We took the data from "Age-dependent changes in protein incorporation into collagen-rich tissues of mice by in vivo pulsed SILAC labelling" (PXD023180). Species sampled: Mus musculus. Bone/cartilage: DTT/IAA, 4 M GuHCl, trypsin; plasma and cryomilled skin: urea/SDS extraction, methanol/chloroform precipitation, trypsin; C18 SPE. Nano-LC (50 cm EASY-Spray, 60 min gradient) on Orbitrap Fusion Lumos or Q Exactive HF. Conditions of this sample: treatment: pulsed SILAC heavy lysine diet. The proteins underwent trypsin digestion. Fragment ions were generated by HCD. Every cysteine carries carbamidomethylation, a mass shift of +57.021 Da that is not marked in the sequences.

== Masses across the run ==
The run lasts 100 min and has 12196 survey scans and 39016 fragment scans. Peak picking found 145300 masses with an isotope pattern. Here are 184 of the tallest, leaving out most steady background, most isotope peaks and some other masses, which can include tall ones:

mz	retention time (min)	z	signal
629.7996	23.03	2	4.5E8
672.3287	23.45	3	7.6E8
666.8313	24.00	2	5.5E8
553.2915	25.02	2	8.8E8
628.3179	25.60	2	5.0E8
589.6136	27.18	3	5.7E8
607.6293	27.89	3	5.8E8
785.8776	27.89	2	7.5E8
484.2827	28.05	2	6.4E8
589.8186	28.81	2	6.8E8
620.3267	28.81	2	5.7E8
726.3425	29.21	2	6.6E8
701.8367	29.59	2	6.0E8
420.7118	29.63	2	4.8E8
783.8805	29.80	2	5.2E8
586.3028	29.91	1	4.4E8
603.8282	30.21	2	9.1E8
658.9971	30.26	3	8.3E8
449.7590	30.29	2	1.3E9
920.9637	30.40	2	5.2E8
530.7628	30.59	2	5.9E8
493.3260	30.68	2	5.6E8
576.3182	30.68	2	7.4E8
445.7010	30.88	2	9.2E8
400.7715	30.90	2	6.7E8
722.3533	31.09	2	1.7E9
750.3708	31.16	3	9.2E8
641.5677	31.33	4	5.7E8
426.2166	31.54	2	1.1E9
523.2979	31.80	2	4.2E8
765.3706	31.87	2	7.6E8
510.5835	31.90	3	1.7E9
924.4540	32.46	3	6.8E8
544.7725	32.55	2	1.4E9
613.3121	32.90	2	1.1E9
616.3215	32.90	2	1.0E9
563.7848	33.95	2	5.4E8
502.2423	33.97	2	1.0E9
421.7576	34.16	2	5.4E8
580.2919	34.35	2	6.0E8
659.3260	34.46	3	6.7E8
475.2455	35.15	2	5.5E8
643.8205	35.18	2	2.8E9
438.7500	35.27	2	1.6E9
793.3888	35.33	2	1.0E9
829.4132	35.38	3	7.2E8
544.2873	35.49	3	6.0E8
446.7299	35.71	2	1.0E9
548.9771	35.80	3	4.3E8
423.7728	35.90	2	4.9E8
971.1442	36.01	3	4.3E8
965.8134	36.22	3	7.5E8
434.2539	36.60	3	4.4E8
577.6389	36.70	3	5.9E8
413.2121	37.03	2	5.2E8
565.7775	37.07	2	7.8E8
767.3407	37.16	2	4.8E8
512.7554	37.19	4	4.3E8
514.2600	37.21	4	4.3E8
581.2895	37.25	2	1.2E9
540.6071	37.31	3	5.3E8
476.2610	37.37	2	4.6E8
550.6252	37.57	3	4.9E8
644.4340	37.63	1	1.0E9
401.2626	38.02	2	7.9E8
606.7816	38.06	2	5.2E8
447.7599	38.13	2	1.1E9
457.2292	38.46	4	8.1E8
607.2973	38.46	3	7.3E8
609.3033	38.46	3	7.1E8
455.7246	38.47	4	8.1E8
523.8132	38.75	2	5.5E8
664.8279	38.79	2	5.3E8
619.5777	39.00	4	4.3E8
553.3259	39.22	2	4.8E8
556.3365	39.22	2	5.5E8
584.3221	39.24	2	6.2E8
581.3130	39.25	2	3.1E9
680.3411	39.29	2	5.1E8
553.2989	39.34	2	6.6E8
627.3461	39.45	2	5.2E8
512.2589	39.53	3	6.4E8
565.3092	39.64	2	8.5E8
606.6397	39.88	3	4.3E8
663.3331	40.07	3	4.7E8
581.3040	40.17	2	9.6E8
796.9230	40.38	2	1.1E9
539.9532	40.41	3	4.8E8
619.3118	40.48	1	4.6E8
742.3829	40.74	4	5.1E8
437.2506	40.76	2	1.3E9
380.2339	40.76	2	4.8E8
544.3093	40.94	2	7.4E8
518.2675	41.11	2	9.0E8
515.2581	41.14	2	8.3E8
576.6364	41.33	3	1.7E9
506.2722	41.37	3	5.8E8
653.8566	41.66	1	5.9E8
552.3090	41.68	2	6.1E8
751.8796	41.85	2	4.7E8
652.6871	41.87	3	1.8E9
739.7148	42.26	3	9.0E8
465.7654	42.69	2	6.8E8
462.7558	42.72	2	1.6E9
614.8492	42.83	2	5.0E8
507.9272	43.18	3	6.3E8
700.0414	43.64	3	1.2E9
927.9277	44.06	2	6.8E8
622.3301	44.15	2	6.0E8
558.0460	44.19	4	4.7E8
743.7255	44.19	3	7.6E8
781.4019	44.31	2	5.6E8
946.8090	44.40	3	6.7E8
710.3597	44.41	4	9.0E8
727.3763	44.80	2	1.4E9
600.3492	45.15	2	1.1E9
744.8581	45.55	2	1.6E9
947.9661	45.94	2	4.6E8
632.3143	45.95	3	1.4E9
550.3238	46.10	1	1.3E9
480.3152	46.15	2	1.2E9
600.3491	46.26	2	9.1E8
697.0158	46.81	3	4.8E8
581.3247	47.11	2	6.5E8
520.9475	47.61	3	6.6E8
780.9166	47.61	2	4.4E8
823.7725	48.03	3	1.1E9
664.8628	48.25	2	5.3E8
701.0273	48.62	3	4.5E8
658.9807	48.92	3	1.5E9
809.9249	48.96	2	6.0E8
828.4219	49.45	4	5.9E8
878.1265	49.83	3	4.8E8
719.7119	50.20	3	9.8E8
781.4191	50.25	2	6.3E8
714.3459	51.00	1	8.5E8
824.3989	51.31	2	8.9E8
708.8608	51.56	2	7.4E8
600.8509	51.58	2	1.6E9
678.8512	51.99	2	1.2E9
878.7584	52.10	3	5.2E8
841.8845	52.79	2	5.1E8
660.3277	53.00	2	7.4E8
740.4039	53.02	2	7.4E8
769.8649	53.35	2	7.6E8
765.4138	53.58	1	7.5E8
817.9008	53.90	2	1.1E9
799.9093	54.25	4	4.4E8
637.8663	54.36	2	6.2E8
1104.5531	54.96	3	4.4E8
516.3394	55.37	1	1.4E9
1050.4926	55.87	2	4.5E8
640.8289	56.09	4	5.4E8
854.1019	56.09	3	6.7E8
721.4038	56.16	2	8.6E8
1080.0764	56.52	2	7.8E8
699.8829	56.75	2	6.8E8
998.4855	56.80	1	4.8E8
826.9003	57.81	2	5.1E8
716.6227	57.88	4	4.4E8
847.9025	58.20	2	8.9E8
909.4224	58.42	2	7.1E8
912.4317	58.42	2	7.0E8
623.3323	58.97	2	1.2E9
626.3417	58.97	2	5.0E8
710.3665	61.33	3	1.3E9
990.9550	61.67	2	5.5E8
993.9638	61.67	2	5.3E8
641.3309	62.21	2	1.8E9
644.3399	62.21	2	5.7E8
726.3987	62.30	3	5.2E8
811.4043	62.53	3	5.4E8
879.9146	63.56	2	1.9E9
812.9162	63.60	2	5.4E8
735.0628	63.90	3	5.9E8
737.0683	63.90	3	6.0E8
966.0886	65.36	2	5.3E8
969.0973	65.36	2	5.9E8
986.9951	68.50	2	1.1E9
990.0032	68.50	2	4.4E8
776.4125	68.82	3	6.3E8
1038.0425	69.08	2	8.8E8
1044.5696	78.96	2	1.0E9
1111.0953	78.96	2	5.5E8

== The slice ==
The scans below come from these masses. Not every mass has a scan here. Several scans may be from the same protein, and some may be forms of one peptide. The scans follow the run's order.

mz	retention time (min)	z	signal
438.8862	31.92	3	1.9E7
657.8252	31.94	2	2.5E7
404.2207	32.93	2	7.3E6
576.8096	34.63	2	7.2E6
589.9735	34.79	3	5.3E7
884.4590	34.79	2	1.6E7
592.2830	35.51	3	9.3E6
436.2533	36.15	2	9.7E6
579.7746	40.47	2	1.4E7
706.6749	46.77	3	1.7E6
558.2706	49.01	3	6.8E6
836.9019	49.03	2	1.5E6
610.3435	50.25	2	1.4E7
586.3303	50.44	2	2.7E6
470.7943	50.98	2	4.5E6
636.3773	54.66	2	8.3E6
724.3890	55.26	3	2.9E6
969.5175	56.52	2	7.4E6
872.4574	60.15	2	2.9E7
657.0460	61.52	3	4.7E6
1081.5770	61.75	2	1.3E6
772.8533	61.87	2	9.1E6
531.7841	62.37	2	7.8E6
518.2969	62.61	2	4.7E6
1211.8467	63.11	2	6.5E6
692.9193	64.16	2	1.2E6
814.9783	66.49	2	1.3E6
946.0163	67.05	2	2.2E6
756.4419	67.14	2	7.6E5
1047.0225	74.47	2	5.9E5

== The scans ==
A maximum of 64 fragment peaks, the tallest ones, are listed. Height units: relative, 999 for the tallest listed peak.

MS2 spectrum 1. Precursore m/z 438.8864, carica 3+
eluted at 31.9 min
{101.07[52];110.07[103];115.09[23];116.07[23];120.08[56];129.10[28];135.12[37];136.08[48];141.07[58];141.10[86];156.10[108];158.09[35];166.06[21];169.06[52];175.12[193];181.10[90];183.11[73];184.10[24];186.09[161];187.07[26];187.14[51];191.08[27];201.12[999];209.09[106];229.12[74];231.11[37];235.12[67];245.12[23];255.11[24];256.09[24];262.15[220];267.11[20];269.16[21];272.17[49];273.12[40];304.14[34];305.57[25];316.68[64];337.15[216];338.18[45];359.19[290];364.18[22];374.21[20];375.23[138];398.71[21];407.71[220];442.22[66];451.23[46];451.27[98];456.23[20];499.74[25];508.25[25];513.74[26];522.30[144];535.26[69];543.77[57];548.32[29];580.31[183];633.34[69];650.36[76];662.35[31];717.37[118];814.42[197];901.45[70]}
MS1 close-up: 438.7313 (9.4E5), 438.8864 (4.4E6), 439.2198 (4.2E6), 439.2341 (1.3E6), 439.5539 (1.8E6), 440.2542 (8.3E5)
Peptide call: DIANSPHELYR (99%)
Protein: Collagen alpha-2(VI) chain (Col6a2, Q02788)
Marked peaks: [(110.07, "immonium H"), (136.08, "immonium Y"), (158.09, "y1-NH3"), (175.12, "y1"), (186.09, "int. AN"), (201.12, "a2"), (229.12, "b2"), (235.12, "int. PH"), (255.11, "int. ANS-H2O"), (267.11, "int. HE"), (273.12, "int. ANS"), (338.18, "y2"), (359.19, "y5^2+"), (398.71, "y6-H2O^2+"), (407.71, "y6^2+"), (442.22, "y7-H2O^2+"), (451.23, "y7^2+"), (451.27, "y3"), (499.74, "y8-NH3^2+"), (508.25, "y8^2+"), (535.26, "y9-NH3^2+"), (543.77, "y9^2+"), (580.31, "y4"), (717.37, "y5"), (814.42, "y6"), (901.45, "y7")]

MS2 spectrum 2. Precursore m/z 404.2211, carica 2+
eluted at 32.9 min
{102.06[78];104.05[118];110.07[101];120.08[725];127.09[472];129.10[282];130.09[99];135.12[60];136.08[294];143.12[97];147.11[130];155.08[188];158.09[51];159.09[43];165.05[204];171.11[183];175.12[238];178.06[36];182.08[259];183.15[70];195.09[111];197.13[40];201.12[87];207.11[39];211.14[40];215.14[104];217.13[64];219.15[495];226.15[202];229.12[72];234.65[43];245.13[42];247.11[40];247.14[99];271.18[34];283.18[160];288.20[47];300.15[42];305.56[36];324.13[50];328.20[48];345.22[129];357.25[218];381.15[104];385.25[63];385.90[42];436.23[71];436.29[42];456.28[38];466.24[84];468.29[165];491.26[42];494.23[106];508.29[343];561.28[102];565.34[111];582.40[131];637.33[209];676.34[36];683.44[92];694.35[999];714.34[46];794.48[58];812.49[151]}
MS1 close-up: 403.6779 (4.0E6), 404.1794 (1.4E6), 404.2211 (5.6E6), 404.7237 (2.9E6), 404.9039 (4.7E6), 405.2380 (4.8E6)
Peptide call: IGEYGLR (99%)
Protein: Small ribosomal subunit protein uS4 (Rps9, Q6ZWN5)
Marked peaks: [(102.06, "immonium E"), (136.08, "immonium Y"), (143.12, "a2"), (158.09, "y1-NH3"), (171.11, "b2"), (175.12, "y1"), (271.18, "y2-NH3"), (288.20, "y2"), (300.15, "b3"), (328.20, "y3-NH3"), (345.22, "y3"), (491.26, "y4-NH3"), (508.29, "y4"), (637.33, "y5"), (676.34, "y6-H2O"), (694.35, "y6")]

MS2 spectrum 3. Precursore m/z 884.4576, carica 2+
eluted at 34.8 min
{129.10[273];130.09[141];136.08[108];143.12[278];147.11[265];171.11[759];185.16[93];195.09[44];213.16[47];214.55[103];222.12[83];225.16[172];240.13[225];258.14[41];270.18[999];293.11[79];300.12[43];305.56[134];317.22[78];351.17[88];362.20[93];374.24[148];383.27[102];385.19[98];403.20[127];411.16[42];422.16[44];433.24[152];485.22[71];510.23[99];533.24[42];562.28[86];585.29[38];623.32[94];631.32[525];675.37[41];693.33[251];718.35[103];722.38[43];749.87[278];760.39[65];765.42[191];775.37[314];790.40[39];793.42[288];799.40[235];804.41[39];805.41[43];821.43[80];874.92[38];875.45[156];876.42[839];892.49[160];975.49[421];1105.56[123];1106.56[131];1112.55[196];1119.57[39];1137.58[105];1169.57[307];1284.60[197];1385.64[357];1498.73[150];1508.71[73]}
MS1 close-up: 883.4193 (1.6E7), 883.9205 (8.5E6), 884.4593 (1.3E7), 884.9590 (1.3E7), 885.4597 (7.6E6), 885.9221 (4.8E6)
Peptide call: AVVITDGHVTGSPCGGIK (99%)
Protein: Collagen alpha-2(VI) chain (Col6a2, Q02788)
Marked peaks: [(129.10, "y1-H2O"), (130.09, "y1-NH3"), (143.12, "a2"), (147.11, "y1"), (171.11, "b2"), (185.16, "int. VI-CO"), (195.09, "int. GH"), (213.16, "int. VI"), (240.13, "int. VTG-H2O"), (258.14, "int. VTG"), (270.18, "b3"), (317.22, "y3"), (374.24, "y4"), (383.27, "b4"), (411.16, "int. TDGH"), (485.22, "int. PCGGI"), (585.29, "y12^2+"), (631.32, "y6"), (693.33, "y14^2+"), (718.35, "y7"), (749.87, "y15^2+"), (765.42, "a8"), (775.37, "y8"), (790.40, "y16-H2O^2+"), (793.42, "b8"), (799.40, "y16^2+"), (875.45, "parent-H2O^2+"), (876.42, "y9"), (892.49, "b9"), (975.49, "y10"), (1112.55, "y11"), (1119.57, "b12-H2O"), (1137.58, "b12"), (1169.57, "y12"), (1284.60, "y13"), (1385.64, "y14"), (1498.73, "y15"), (1508.71, "b16")]

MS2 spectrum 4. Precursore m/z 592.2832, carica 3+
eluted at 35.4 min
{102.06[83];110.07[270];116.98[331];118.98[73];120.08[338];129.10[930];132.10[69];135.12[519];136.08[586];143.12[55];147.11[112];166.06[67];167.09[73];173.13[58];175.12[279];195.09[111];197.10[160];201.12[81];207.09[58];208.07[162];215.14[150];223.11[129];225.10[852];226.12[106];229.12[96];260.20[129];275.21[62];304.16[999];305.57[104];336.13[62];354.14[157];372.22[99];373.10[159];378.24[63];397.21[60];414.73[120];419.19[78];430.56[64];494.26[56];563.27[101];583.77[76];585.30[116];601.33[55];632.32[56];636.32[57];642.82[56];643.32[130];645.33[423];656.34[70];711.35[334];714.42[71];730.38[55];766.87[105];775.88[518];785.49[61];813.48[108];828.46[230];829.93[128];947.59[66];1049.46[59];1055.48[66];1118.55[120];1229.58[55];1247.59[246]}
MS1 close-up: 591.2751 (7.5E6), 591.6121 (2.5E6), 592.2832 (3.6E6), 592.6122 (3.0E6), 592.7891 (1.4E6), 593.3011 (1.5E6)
Peptide call: SHEGTFEAIRLDDER (99%)
Protein: Collagen alpha-2(VI) chain (Col6a2, Q02788)
Marked peaks: [(102.06, "immonium E"), (110.07, "immonium H"), (120.08, "immonium F"), (175.12, "y1"), (197.10, "a2"), (207.09, "b2-H2O"), (225.10, "b2"), (304.16, "y2"), (336.13, "b3-H2O"), (354.14, "b3"), (419.19, "y3"), (494.26, "y8^2+"), (563.27, "y14^3+"), (632.32, "y10^2+"), (711.35, "y12^2+"), (766.87, "y13-H2O^2+"), (775.88, "y13^2+")]

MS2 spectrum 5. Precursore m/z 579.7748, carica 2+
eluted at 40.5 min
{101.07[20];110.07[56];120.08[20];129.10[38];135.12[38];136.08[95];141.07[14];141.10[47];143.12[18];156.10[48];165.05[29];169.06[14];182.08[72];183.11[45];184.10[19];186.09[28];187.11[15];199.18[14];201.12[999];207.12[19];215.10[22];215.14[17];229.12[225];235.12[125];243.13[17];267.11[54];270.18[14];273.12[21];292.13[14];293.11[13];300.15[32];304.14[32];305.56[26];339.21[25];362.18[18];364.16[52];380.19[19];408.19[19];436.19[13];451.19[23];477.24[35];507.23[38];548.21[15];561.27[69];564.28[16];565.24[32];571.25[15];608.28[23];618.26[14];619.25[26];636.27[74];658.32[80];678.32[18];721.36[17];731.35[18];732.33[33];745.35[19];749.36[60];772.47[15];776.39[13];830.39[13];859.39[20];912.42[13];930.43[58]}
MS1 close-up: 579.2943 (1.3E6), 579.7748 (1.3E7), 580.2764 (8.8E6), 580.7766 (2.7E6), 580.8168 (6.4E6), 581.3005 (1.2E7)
Against scan 1, this peptide measures about 156.10 Da lighter. Recurring here: scan 1's b2. Moved by the same mass: scan 1's y2 to 182.08 (y1 here), y5 to 561.27 (y4 here), y6 to 658.32 (y5 here), y7 to 745.35 (y6 here).
Peptide call: DIANSPHELY (99%)
Protein: Collagen alpha-2(VI) chain (Col6a2, Q02788)
Marked peaks: [(110.07, "immonium H"), (136.08, "immonium Y"), (182.08, "y1"), (186.09, "int. AN"), (201.12, "a2"), (207.12, "int. PH-CO"), (215.14, "int. EL-CO"), (229.12, "b2"), (235.12, "int. PH"), (243.13, "int. EL"), (267.11, "int. HE"), (273.12, "int. ANS"), (300.15, "b3"), (362.18, "int. HEL-H2O"), (364.16, "int. PHE"), (380.19, "int. HEL"), (436.19, "int. NSPH"), (451.19, "int. SPHE"), (477.24, "int. PHEL"), (561.27, "y4"), (658.32, "y5"), (745.35, "y6"), (859.39, "y7"), (912.42, "y8-H2O"), (930.43, "y8")]

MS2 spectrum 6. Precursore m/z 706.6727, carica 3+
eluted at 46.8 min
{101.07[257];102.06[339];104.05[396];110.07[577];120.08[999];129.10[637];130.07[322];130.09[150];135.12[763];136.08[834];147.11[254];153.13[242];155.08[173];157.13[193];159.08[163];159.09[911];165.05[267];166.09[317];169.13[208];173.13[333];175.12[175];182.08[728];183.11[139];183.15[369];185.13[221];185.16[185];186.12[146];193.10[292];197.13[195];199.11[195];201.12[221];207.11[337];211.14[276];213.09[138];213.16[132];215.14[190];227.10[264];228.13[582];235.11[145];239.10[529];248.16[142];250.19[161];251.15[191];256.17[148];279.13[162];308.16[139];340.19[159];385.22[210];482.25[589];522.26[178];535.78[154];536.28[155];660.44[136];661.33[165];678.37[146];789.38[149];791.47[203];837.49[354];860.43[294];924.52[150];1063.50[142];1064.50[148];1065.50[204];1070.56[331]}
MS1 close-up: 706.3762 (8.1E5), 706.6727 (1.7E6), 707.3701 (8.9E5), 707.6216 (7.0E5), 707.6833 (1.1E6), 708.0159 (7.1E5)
Peptide call: unidentified

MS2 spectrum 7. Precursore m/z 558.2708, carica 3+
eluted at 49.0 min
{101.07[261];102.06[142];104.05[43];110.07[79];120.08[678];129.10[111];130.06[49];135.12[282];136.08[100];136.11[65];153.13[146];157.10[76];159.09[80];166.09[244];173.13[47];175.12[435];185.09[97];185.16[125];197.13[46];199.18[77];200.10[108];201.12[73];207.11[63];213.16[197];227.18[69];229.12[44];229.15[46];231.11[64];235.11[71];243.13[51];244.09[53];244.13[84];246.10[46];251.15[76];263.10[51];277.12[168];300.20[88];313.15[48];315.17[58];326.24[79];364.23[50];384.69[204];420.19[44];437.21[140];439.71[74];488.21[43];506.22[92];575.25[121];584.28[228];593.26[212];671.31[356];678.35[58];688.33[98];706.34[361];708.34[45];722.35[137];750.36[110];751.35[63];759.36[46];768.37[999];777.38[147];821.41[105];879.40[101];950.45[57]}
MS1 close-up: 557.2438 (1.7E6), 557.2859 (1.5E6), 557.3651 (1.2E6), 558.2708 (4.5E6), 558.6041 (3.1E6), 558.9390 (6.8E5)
Peptide call: KDFDSLAQPSFFDR (99%)
Protein: Collagen alpha-2(VI) chain (Col6a2, Q02788)
Marked peaks: [(101.07, "immonium Q"), (120.08, "immonium F"), (157.10, "int. PS-CO"), (173.13, "int. SL-CO"), (175.12, "y1"), (185.09, "int. PS"), (200.10, "int. AQ"), (201.12, "int. SL"), (207.11, "int. SF-CO"), (235.11, "int. SF"), (244.13, "b2"), (263.10, "int. DF"), (384.69, "y6^2+"), (420.19, "y3-NH3"), (437.21, "y3"), (439.71, "y7-H2O^2+"), (488.21, "b4-H2O"), (506.22, "b4"), (575.25, "b5-H2O"), (584.28, "y4"), (593.26, "b5"), (671.31, "y5"), (678.35, "a6"), (688.33, "b6-H2O"), (706.34, "b6"), (750.36, "y6-H2O"), (759.36, "b7-H2O"), (768.37, "y6"), (777.38, "b7"), (879.40, "y7-NH3")]

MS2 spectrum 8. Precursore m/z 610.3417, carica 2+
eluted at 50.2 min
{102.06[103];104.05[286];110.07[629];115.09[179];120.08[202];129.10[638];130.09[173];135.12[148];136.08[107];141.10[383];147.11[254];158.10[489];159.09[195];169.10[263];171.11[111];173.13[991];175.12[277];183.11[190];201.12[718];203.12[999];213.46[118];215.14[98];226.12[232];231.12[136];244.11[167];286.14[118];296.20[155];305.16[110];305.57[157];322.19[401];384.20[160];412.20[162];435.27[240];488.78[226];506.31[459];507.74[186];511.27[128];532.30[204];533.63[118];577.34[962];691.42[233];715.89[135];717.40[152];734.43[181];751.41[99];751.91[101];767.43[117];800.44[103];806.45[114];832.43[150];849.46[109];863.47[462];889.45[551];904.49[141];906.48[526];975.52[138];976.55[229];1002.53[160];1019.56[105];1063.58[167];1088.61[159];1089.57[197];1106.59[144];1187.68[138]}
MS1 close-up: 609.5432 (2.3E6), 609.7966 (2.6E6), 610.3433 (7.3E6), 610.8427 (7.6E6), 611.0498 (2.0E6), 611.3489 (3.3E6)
Peptide call: ISLGDR(cit)AAIFR (90%)
Protein: Collagen alpha-2(VI) chain (Col6a2, Q02788)
Marked peaks: [(120.08, "immonium F"), (171.11, "int. LG"), (173.13, "a2"), (175.12, "y1"), (183.11, "b2-H2O"), (201.12, "b2"), (286.14, "int. LGD"), (296.20, "b3-H2O"), (305.16, "y2-NH3"), (322.19, "y2"), (384.20, "b8-H2O^2+"), (435.27, "y3"), (506.31, "y4"), (577.34, "y5"), (717.40, "y6-NH3"), (734.43, "y6"), (832.43, "y7-NH3"), (849.46, "y7"), (889.45, "y8-NH3"), (906.48, "y8"), (1002.53, "y9-NH3"), (1019.56, "y9"), (1089.57, "y10-NH3"), (1106.59, "y10")]

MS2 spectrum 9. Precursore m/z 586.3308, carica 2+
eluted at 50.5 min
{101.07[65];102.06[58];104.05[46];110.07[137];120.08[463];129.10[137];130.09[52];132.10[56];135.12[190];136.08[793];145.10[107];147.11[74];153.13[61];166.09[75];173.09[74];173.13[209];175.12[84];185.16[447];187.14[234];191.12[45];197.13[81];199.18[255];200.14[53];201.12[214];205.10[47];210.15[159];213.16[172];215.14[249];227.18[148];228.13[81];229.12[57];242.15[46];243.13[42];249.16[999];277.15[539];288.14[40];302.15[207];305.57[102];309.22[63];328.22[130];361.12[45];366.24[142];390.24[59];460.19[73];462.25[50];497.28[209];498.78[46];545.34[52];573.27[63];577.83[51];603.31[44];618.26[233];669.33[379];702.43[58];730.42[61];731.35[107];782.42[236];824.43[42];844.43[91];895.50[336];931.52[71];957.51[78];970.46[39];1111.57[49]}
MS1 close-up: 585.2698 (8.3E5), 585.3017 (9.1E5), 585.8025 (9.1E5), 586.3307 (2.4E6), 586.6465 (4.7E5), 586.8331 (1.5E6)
Peptide call: YIIIGDMGVGK(+6) (99%)
Protein: Ras-related protein Rab-14 (Rab14, Q91V41)
Marked peaks: [(104.05, "immonium M"), (135.12, "y1-H2O"), (136.08, "immonium Y"), (153.13, "y1"), (199.18, "int. II-CO"), (210.15, "y2"), (227.18, "int. II"), (249.16, "a2"), (277.15, "b2"), (288.14, "int. MGV"), (309.22, "y3"), (361.12, "int. GDMG"), (366.24, "y4"), (390.24, "b3"), (497.28, "y5"), (669.33, "y7"), (782.42, "y8"), (895.50, "y9")]

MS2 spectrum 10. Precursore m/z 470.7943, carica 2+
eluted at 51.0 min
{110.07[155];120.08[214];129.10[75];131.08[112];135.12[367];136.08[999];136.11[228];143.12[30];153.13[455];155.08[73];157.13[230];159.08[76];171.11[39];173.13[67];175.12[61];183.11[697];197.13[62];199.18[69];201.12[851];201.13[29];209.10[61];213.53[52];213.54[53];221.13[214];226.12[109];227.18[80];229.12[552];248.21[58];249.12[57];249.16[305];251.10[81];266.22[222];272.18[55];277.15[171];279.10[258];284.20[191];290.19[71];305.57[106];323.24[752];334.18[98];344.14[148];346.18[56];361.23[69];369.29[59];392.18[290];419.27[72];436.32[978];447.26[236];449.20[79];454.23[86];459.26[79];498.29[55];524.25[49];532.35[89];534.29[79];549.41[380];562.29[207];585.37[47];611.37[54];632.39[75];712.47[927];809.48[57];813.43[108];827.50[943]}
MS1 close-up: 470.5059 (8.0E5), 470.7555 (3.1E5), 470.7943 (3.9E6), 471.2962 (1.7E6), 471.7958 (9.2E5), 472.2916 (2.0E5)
Peptide call: LDYILGLK(+6) (99%)
Protein: Small ribosomal subunit protein uS4 (Rps9, Q6ZWN5)
Marked peaks: [(135.12, "y1-H2O"), (136.08, "immonium Y"), (136.11, "y1-NH3"), (143.12, "int. LG-CO"), (153.13, "y1"), (171.11, "int. LG"), (199.18, "int. IL-CO"), (201.12, "a2"), (227.18, "int. IL"), (229.12, "b2"), (248.21, "y2-H2O"), (249.16, "int. YI-CO"), (251.10, "int. DY-CO"), (266.22, "y2"), (277.15, "int. YI"), (279.10, "int. DY"), (284.20, "int. ILG"), (323.24, "y3"), (392.18, "b3"), (436.32, "y4"), (447.26, "int. YILG"), (549.41, "y5"), (712.47, "y6"), (809.48, "y7-H2O"), (827.50, "y7")]

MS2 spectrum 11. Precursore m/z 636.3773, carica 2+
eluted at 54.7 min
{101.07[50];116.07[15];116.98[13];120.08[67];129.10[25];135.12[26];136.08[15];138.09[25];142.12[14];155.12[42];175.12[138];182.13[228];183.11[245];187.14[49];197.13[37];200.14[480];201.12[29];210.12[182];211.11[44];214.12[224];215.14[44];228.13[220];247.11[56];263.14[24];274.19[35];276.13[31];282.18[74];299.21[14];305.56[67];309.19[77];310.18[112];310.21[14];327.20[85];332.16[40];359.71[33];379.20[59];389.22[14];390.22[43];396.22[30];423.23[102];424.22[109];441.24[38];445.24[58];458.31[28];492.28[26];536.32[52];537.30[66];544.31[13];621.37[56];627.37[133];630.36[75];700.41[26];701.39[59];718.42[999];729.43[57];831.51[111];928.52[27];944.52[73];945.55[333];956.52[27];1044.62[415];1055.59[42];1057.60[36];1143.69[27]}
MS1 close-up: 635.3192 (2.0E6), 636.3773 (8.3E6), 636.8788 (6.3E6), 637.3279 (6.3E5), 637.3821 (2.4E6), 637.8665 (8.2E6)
Peptide call: QVVNIPSFIVR (99%)
Protein: Small ribosomal subunit protein uS4 (Rps9, Q6ZWN5)
Marked peaks: [(101.07, "a1"), (120.08, "immonium F"), (175.12, "y1"), (200.14, "a2"), (210.12, "b2-H2O"), (211.11, "b2-NH3"), (214.12, "int. VN"), (228.13, "b2"), (274.19, "y2"), (299.21, "a3"), (309.19, "b3-H2O"), (310.18, "b3-NH3"), (327.20, "b3"), (332.16, "int. PSF"), (359.71, "y6^2+"), (423.23, "b4-H2O"), (424.22, "b4-NH3"), (441.24, "b4"), (445.24, "int. IPSF"), (536.32, "b5-H2O"), (537.30, "b5-NH3"), (544.31, "int. PSFIV"), (621.37, "y5"), (627.37, "parent-H2O^2+"), (700.41, "y6-H2O"), (701.39, "y6-NH3"), (718.42, "y6"), (831.51, "y7"), (928.52, "y8-NH3"), (945.55, "y8"), (1044.62, "y9"), (1143.69, "y10")]

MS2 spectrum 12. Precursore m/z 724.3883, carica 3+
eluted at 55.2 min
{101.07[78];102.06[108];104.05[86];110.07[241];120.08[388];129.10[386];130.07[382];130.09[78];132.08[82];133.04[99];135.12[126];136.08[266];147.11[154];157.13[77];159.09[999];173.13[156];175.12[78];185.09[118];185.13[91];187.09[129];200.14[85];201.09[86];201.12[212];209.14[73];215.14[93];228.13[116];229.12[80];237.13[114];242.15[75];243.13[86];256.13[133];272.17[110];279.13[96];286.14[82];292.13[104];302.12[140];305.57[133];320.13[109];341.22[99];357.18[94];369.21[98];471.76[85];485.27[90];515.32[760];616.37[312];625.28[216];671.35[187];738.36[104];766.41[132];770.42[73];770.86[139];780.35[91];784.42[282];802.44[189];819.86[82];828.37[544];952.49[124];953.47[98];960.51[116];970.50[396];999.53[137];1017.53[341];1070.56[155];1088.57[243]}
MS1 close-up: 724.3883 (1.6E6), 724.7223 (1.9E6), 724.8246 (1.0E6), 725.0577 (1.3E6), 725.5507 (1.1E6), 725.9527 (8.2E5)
Peptide call: EAVKNLEWIAGGTWTPSALK (99%)
Protein: Collagen alpha-2(VI) chain (Col6a2, Q02788)
Marked peaks: [(102.06, "a1"), (129.10, "y1-H2O"), (130.09, "y1-NH3"), (147.11, "y1"), (157.13, "int. IA-CO"), (159.09, "immonium W"), (185.09, "int. PS"), (185.13, "int. IA"), (200.14, "int. NL-CO"), (201.09, "b2"), (201.12, "y4-NH3^2+"), (215.14, "int. LE-CO"), (228.13, "int. NL"), (242.15, "int. IAG"), (243.13, "int. LE"), (256.13, "int. PSA"), (286.14, "int. TPS"), (357.18, "int. NLE"), (369.21, "int. PSAL"), (471.76, "y9-H2O^2+"), (485.27, "int. KNLE"), (515.32, "y5"), (616.37, "y6"), (766.41, "b7-H2O"), (784.42, "b7"), (802.44, "y7"), (952.49, "b8-H2O"), (953.47, "b8-NH3"), (960.51, "y9"), (970.50, "b8"), (999.53, "y10-H2O"), (1017.53, "y10"), (1070.56, "y11-H2O"), (1088.57, "y11")]

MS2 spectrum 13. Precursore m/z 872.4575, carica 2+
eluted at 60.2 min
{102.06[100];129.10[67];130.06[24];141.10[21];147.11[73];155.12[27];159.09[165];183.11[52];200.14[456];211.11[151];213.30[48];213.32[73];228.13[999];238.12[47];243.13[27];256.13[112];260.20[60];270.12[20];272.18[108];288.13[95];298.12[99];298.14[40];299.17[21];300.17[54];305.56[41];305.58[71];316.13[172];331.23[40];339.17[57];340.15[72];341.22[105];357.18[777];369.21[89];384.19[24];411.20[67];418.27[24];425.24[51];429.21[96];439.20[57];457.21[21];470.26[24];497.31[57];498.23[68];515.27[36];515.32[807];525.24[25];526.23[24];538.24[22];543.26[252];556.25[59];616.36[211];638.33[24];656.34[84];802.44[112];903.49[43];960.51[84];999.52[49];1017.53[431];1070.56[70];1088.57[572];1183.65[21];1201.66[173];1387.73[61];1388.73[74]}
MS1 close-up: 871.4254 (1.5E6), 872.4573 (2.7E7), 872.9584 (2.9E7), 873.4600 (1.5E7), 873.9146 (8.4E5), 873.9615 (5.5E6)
Compared with scan 12, this peptide measures about 427.24 Da lighter. The peaks in common include scan 12's y1, y5, y6, y7, y9, y10 and y11. Moved by the same mass: that scan's b7 to 357.18 (b3 here), b8 to 543.26 (b4 here).
Peptide call: NLEWIAGGTWTPSALK (99%)
Protein: Collagen alpha-2(VI) chain (Col6a2, Q02788)
Marked peaks: [(102.06, "immonium E"), (129.10, "y1-H2O"), (147.11, "y1"), (159.09, "immonium W"), (200.14, "a2"), (211.11, "b2-NH3"), (228.13, "b2"), (238.12, "int. PSA-H2O"), (243.13, "int. LE"), (256.13, "int. PSA"), (260.20, "y2"), (270.12, "int. TW-H2O"), (272.18, "int. WI-CO"), (288.13, "int. TW"), (298.12, "int. EW-H2O"), (299.17, "int. IAGG"), (300.17, "int. WI"), (316.13, "int. EW"), (331.23, "y3"), (339.17, "b3-H2O"), (340.15, "b3-NH3"), (357.18, "b3"), (369.21, "int. PSAL"), (411.20, "int. LEW-H2O"), (418.27, "y4"), (429.21, "int. LEW"), (497.31, "y5-H2O"), (515.32, "y5"), (525.24, "b4-H2O"), (526.23, "b4-NH3"), (543.26, "b4"), (616.36, "y6"), (638.33, "b5-H2O"), (656.34, "b5"), (802.44, "y7"), (903.49, "y8"), (960.51, "y9"), (999.52, "y10-H2O"), (1017.53, "y10"), (1070.56, "y11-H2O"), (1088.57, "y11"), (1183.65, "y12-H2O"), (1201.66, "y12"), (1387.73, "y13"), (1388.73, "y13 M+1")]

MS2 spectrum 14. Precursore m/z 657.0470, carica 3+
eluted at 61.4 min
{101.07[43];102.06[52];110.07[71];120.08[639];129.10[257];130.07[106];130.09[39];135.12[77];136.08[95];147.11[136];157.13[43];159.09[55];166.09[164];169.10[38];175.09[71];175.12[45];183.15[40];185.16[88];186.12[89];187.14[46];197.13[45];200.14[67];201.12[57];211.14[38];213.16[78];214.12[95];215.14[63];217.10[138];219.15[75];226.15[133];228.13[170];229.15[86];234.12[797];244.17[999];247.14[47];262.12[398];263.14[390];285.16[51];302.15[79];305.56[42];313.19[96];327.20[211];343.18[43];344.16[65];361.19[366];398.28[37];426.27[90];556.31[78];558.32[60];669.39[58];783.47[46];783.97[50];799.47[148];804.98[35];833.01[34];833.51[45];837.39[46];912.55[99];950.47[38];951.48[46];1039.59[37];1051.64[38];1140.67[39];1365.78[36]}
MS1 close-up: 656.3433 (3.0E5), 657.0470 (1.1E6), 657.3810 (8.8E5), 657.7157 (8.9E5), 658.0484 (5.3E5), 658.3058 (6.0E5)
Peptide call: NFVIN(deam)VVNRLGAIAKDPK (30%); else NFVINVVNR(cit)LGAIAKDPK (30%); else NFVINVVN(deam)RLGAIAKDPK (25%)
The fragments leave the site open.
Protein: Collagen alpha-2(VI) chain (Col6a2, Q02788)
Marked peaks (top candidate): [(120.08, "immonium F"), (129.10, "y1-H2O"), (130.09, "y1-NH3"), (147.11, "y1"), (185.16, "int. VI-CO"), (186.12, "int. VN-CO"), (200.14, "int. AK"), (213.16, "int. VI"), (214.12, "int. VN"), (219.15, "int. FV-CO"), (226.15, "y2-H2O"), (234.12, "a2"), (244.17, "y2"), (247.14, "int. FV"), (262.12, "b2"), (313.19, "int. VVN"), (327.20, "y6-H2O^2+"), (343.18, "b3-H2O"), (344.16, "b3-NH3"), (361.19, "b3"), (558.32, "y5"), (799.47, "y8"), (804.98, "y15^2+"), (912.55, "y9")]

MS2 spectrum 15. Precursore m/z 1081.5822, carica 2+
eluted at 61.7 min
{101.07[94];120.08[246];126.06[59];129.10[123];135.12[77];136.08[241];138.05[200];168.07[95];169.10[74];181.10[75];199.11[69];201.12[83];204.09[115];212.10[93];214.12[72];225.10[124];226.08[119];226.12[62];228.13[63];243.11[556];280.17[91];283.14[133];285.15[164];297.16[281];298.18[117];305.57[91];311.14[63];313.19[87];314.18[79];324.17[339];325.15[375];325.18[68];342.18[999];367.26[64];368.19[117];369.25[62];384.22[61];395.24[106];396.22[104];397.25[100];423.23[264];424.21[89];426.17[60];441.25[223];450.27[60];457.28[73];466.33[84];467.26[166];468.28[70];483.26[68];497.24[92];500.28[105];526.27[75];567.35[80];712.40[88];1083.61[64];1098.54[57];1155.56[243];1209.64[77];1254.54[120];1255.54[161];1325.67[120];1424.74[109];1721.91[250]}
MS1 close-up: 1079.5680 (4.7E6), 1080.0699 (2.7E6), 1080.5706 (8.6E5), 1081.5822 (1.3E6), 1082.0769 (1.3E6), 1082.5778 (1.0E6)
Peptide call: QNVVPTVVAVGGDVDMDVLTK(+6) (99%)
Protein: Collagen alpha-2(VI) chain (Col6a2, Q02788)
Marked peaks: [(101.07, "a1"), (135.12, "y1-H2O"), (181.10, "int. PT-H2O"), (199.11, "int. PT"), (201.12, "int. TV"), (214.12, "int. NV"), (225.10, "b2-H2O"), (226.08, "b2-NH3"), (228.13, "int. AVG"), (243.11, "b2"), (280.17, "int. VPT-H2O"), (285.15, "int. AVGG"), (298.18, "int. VPT"), (313.19, "int. NVV"), (314.18, "a3"), (324.17, "b3-H2O"), (325.15, "b3-NH3"), (342.18, "b3"), (367.26, "y3"), (369.25, "int. VVAV"), (397.25, "int. VVPT"), (423.23, "b4-H2O"), (424.21, "b4-NH3"), (441.25, "b4"), (466.33, "y4"), (468.28, "int. PTVVA"), (567.35, "int. PTVVAV"), (712.40, "y6"), (1098.54, "y10"), (1155.56, "y11"), (1325.67, "y13"), (1424.74, "y14"), (1721.91, "y17")]

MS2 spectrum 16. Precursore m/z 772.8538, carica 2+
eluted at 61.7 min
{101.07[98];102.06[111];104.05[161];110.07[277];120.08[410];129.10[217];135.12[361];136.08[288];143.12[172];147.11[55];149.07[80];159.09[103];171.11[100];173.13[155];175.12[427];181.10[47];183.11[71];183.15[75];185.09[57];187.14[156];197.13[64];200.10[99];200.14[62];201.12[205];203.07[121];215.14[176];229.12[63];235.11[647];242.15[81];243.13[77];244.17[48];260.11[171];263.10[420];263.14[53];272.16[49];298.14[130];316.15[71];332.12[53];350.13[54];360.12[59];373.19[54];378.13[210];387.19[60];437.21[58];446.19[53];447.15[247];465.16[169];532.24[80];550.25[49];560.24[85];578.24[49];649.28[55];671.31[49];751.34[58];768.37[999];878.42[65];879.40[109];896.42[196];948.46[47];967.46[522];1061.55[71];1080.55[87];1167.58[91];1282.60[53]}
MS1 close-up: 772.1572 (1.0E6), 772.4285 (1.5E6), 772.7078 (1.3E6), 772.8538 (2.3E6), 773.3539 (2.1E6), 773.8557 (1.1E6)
Compared with scan 7, this peptide measures about 128.10 Da lighter. Recurring here: that scan's y1, y3, y5 and y6. Moved by the same mass: that scan's b4 to 378.13 (b3 here), b5 to 465.16 (b4 here), b6 to 578.24 (b5 here), b7 to 649.28 (b6 here).
Peptide call: DFDSLAQPSFFDR (99%)
Protein: Collagen alpha-2(VI) chain (Col6a2, Q02788)
Marked peaks: [(101.07, "immonium Q"), (120.08, "immonium F"), (173.13, "int. SL-CO"), (175.12, "y1"), (183.11, "int. SL-H2O"), (185.09, "int. PS"), (200.10, "int. AQ"), (201.12, "int. SL"), (203.07, "int. DS"), (235.11, "a2"), (263.10, "b2"), (272.16, "int. SLA"), (298.14, "int. DSL-H2O"), (316.15, "int. DSL"), (350.13, "a3"), (360.12, "b3-H2O"), (378.13, "b3"), (387.19, "int. DSLA"), (437.21, "y3"), (447.15, "b4-H2O"), (465.16, "b4"), (550.25, "a5"), (560.24, "b5-H2O"), (578.24, "b5"), (649.28, "b6"), (671.31, "y5"), (751.34, "y6-NH3"), (768.37, "y6"), (878.42, "y7-H2O"), (879.40, "y7-NH3"), (896.42, "y7"), (967.46, "y8"), (1080.55, "y9"), (1167.58, "y10"), (1282.60, "y11")]

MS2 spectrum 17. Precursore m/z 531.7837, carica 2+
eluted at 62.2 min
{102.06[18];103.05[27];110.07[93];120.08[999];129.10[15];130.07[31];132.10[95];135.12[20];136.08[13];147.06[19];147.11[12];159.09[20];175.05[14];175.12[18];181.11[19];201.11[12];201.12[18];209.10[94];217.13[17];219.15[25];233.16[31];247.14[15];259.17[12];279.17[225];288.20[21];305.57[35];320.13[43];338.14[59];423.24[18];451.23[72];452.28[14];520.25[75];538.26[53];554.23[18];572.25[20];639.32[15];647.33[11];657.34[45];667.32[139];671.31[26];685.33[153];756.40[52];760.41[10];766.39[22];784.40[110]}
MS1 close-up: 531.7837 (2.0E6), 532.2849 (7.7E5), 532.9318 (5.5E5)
Peptide call: HAELSFVFL (99%)
Protein: Collagen alpha-2(VI) chain (Col6a2, Q02788)
Marked peaks: [(102.06, "immonium E"), (110.07, "immonium H"), (120.08, "immonium F"), (132.10, "y1"), (181.11, "a2"), (201.12, "int. LS"), (209.10, "b2"), (219.15, "int. FV-CO"), (247.14, "int. FV"), (279.17, "y2"), (320.13, "b3-H2O"), (338.14, "b3"), (423.24, "a4"), (451.23, "b4"), (520.25, "b5-H2O"), (538.26, "b5"), (657.34, "a6"), (667.32, "b6-H2O"), (685.33, "b6"), (756.40, "a7"), (766.39, "b7-H2O"), (784.40, "b7")]

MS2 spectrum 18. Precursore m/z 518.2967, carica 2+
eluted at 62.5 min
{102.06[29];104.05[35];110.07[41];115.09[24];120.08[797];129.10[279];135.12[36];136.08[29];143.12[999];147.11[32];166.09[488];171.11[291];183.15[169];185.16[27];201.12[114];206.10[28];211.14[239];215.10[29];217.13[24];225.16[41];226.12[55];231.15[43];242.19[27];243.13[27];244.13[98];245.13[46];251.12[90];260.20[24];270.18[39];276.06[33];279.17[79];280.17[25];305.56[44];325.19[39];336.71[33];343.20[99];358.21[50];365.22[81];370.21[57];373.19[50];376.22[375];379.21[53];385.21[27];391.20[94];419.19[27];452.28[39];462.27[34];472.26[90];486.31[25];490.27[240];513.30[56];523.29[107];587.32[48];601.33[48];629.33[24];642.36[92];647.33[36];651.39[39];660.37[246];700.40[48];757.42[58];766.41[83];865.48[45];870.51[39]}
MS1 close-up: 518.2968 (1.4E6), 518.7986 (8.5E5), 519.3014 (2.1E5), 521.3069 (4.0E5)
Peptide call: GLVDKFPLF (99%)
Protein: Glycerol-3-phosphate dehydrogenase [NAD(+)], cytoplasmic (Gpd1, P13707)
Marked peaks: [(120.08, "immonium F"), (143.12, "a2"), (166.09, "y1"), (171.11, "b2"), (183.15, "int. PL-CO"), (211.14, "int. PL"), (215.10, "int. VD"), (217.13, "int. FP-CO"), (242.19, "a3"), (244.13, "int. DK"), (245.13, "int. FP"), (270.18, "b3"), (279.17, "y2"), (343.20, "int. VDK"), (358.21, "y3-H2O"), (370.21, "b7-H2O^2+"), (376.22, "y3"), (379.21, "b7^2+"), (385.21, "b4"), (391.20, "int. DKF"), (486.31, "int. KFPL"), (490.27, "int. VDKF"), (513.30, "b5"), (523.29, "y4"), (642.36, "b6-H2O"), (651.39, "y5"), (660.37, "b6"), (757.42, "b7"), (766.41, "y6"), (865.48, "y7"), (870.51, "b8")]

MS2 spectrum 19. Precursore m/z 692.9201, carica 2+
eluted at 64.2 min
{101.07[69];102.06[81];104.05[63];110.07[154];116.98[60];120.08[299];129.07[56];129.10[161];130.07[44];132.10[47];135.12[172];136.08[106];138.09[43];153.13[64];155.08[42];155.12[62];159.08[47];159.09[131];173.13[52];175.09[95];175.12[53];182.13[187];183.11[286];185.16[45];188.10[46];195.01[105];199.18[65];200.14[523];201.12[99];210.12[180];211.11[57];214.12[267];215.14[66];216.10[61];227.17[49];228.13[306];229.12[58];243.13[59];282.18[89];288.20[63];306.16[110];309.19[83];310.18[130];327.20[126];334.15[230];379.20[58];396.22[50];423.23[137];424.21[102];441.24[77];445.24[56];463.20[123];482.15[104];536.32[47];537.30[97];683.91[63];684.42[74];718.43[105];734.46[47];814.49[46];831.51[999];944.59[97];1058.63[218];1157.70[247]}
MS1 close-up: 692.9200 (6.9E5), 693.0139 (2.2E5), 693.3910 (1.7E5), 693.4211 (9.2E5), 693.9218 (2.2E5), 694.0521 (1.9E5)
Relative to scan 11, this peptide measures about 113.09 Da heavier. Recurring here: scan 11's b2, b3 and b4. Shifted by that mass: scan 11's y1 to 288.20 (y2 here), y5 to 734.46 (y6 here), y6 to 831.51 (y7 here), y7 to 944.59 (y8 here), y8 to 1058.63 (y9 here).
Peptide call: QVVNIPSFIVRL (99%)
Protein: Small ribosomal subunit protein uS4 (Rps9, Q6ZWN5)
Marked peaks: [(101.07, "a1"), (120.08, "immonium F"), (132.10, "y1"), (200.14, "a2"), (210.12, "b2-H2O"), (211.11, "b2-NH3"), (214.12, "int. VN"), (228.13, "b2"), (288.20, "y2"), (309.19, "b3-H2O"), (310.18, "b3-NH3"), (327.20, "b3"), (423.23, "b4-H2O"), (424.21, "b4-NH3"), (441.24, "b4"), (445.24, "int. IPSF"), (536.32, "b5-H2O"), (537.30, "b5-NH3"), (683.91, "parent-H2O^2+"), (684.42, "parent-H2O^2+ M+1"), (734.46, "y6"), (831.51, "y7"), (944.59, "y8"), (1058.63, "y9"), (1157.70, "y10")]

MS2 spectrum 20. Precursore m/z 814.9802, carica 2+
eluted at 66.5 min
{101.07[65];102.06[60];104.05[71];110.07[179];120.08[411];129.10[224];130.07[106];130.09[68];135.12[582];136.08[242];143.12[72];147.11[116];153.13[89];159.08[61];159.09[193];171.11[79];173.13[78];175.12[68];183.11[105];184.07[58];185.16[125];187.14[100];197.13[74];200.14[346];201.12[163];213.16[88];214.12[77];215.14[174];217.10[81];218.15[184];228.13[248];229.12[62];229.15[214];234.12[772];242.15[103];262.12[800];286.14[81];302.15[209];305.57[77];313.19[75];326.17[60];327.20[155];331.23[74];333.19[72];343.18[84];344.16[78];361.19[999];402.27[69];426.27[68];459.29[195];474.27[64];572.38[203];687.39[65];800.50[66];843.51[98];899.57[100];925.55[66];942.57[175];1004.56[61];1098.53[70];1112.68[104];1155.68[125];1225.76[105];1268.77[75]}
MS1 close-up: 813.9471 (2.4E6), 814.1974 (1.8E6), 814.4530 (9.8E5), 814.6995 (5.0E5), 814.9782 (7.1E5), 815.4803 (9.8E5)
Peptide call: NFVINVVNR(cit)LGAIAK (99%)
Protein: Collagen alpha-2(VI) chain (Col6a2, Q02788)
Marked peaks: [(120.08, "immonium F"), (129.10, "y1-H2O"), (130.09, "y1-NH3"), (143.12, "int. LG-CO"), (147.11, "y1"), (171.11, "int. LG"), (185.16, "int. VI-CO"), (200.14, "y2-H2O"), (201.12, "y2-NH3"), (213.16, "int. VI"), (214.12, "int. NV"), (218.15, "y2"), (228.13, "int. IN"), (234.12, "a2"), (242.15, "int. LGA"), (262.12, "b2"), (313.19, "int. NVV"), (327.20, "int. VIN"), (331.23, "y3"), (333.19, "a3"), (343.18, "b3-H2O"), (344.16, "b3-NH3"), (361.19, "b3"), (402.27, "y4"), (426.27, "int. VINV"), (459.29, "y5"), (474.27, "b4"), (572.38, "y6"), (687.39, "b6"), (843.51, "y8"), (925.55, "y9-NH3"), (942.57, "y9"), (1155.68, "y11"), (1268.77, "y12")]

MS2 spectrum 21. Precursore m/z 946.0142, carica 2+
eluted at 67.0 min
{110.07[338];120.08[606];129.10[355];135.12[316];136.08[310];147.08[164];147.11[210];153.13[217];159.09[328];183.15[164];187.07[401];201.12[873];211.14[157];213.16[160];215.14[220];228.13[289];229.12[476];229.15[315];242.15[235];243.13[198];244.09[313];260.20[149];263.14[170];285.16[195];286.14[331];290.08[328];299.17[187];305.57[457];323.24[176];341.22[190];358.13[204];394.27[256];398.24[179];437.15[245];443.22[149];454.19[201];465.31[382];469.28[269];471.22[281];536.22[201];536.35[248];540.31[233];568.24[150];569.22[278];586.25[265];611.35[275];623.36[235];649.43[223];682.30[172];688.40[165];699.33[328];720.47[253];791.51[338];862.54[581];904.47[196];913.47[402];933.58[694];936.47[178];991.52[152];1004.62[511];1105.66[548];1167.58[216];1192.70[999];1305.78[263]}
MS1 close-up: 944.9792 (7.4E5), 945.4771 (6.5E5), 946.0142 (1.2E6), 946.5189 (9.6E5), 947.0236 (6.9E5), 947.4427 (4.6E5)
Peptide call: DIGEGNLSTAAAAALAAAAVK(+6) (99%)
Protein: SWI/SNF complex subunit SMARCC2 (Smarcc2, Q6PDG5)
Marked peaks: [(135.12, "y1-H2O"), (153.13, "y1"), (187.07, "int. GE"), (201.12, "a2"), (228.13, "int. NL"), (229.12, "b2"), (242.15, "int. AAV"), (244.09, "int. GEG"), (285.16, "int. GNL"), (286.14, "b3"), (323.24, "y3"), (358.13, "int. GEGN"), (394.27, "y4"), (454.19, "b5-H2O"), (465.31, "y5"), (536.35, "y6"), (568.24, "b6-H2O"), (569.22, "b6-NH3"), (586.25, "b6"), (649.43, "y7"), (682.30, "b7-NH3"), (699.33, "b7"), (720.47, "y8"), (791.51, "y9"), (862.54, "y10"), (933.58, "y11"), (1004.62, "y12"), (1105.66, "y13"), (1192.70, "y14"), (1305.78, "y15")]

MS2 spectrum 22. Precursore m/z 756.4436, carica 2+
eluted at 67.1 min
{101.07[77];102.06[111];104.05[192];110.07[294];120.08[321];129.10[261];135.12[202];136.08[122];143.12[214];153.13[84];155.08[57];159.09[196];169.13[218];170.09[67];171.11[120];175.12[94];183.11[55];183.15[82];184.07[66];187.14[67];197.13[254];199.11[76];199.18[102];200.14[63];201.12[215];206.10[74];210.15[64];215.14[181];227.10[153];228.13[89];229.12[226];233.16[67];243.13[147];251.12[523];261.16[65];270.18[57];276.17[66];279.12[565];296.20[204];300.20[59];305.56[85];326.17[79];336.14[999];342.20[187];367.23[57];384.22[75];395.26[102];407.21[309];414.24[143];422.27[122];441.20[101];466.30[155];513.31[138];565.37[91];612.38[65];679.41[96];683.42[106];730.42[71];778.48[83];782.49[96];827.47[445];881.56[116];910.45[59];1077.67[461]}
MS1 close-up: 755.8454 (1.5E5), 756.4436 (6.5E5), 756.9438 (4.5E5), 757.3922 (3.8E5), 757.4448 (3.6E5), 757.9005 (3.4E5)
Peptide call: MFGVPVVVAVNVFK(+6) (99%)
Protein: C-1-tetrahydrofolate synthase, cytoplasmic (Mthfd1, Q922D8)
Marked peaks: [(104.05, "immonium M"), (120.08, "immonium F"), (135.12, "y1-H2O"), (153.13, "y1"), (251.12, "a2"), (270.18, "int. VVA"), (279.12, "b2"), (296.20, "int. VPV"), (300.20, "y2"), (336.14, "b3"), (384.22, "int. VAVN"), (395.26, "int. VPVV"), (466.30, "int. PVVVA"), (513.31, "y4"), (565.37, "int. PVVVAV"), (612.38, "y5"), (683.42, "y6"), (782.49, "y7"), (881.56, "y8"), (1077.67, "y10")]

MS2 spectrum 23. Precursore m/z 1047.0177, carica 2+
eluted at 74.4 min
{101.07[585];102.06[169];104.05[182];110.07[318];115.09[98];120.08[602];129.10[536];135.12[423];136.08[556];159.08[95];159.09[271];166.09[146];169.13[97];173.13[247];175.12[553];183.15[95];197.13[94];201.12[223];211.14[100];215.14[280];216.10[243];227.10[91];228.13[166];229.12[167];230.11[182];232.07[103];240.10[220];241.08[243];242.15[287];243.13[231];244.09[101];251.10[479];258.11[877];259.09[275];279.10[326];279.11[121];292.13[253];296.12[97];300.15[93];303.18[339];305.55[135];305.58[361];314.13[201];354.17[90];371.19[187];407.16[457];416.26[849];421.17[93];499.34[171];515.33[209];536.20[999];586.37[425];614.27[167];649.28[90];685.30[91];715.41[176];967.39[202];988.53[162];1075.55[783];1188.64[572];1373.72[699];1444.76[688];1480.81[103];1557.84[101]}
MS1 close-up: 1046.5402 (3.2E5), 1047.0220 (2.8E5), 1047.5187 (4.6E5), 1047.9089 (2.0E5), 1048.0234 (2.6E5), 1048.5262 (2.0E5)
Peptide call: DYQEIAGQLSCLEAVLQR (99%)
Protein: Protein PML (Pml, Q60953)
Marked peaks: [(101.07, "immonium Q"), (102.06, "immonium E"), (136.08, "immonium Y"), (173.13, "int. LS-CO"), (175.12, "y1"), (201.12, "int. LS"), (215.14, "int. EI-CO"), (230.11, "int. QE-CO"), (240.10, "int. QE-H2O"), (242.15, "int. QL"), (243.13, "int. EI"), (251.10, "a2"), (258.11, "int. QE"), (279.10, "b2"), (292.13, "int. YQ"), (300.15, "int. EAV"), (303.18, "y2"), (371.19, "int. QEI"), (407.16, "b3"), (416.26, "y3"), (421.17, "int. YQE"), (515.33, "y4"), (536.20, "b4"), (586.37, "y5"), (649.28, "b5"), (715.41, "y6"), (988.53, "y8"), (1075.55, "y9"), (1188.64, "y10"), (1373.72, "y12"), (1444.76, "y13"), (1557.84, "y14")]

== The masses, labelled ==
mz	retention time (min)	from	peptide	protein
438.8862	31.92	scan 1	DIANSPHELYR	Col6a2
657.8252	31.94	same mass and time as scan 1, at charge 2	DIANSPHELYR	Col6a2
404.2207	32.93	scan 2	IGEYGLR	Rps9
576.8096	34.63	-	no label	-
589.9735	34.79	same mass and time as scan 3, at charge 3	AVVITDGHVTGSPCGGIK	Col6a2
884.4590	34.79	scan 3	AVVITDGHVTGSPCGGIK	Col6a2
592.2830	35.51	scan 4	SHEGTFEAIRLDDER	Col6a2
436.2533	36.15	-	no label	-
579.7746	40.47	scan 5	DIANSPHELY	Col6a2
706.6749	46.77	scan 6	no label	-
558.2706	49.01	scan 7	KDFDSLAQPSFFDR	Col6a2
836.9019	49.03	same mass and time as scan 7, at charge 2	KDFDSLAQPSFFDR	Col6a2
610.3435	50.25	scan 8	ISLGDR(cit)AAIFR	Col6a2
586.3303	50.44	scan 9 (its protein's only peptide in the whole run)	YIIIGDMGVGK(+6)	Rab14 (rests on one peptide)
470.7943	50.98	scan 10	LDYILGLK(+6)	Rps9
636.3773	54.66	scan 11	QVVNIPSFIVR	Rps9
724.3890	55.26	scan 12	EAVKNLEWIAGGTWTPSALK	Col6a2
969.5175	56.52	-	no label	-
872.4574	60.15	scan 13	NLEWIAGGTWTPSALK	Col6a2
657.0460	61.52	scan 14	NFVIN(deam)VVNRLGAIAKDPK (site uncertain)	Col6a2
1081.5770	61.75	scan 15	QNVVPTVVAVGGDVDMDVLTK(+6)	Col6a2
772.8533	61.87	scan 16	DFDSLAQPSFFDR	Col6a2
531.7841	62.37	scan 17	HAELSFVFL	Col6a2
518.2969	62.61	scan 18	GLVDKFPLF	Gpd1
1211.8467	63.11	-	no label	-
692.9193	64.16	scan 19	QVVNIPSFIVRL	Rps9
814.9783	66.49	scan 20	NFVINVVNR(cit)LGAIAK	Col6a2
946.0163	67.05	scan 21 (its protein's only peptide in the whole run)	DIGEGNLSTAAAAALAAAAVK(+6)	Smarcc2 (rests on one peptide)
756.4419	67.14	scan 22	MFGVPVVVAVNVFK(+6)	Mthfd1
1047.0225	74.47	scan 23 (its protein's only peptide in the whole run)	DYQEIAGQLSCLEAVLQR	Pml (rests on one peptide)

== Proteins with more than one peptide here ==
- Scans 1, 3, 4, 5, 7, 8, 12, 13, 14, 15, 16, 17 and 20: 13 peptides of Collagen alpha-2(VI) chain (Col6a2, Q02788). These scans cover residues 172-189, 218-228, 651-668, 681-695, 704-723, 954-962, 982-1013 and 1015-1028 of its 1034 residues.
- Scans 2, 10, 11 and 19: 4 peptides of Small ribosomal subunit protein uS4 (Rps9, Q6ZWN5). These scans cover residues 32-38, 94-101 and 140-151 of its 194 residues.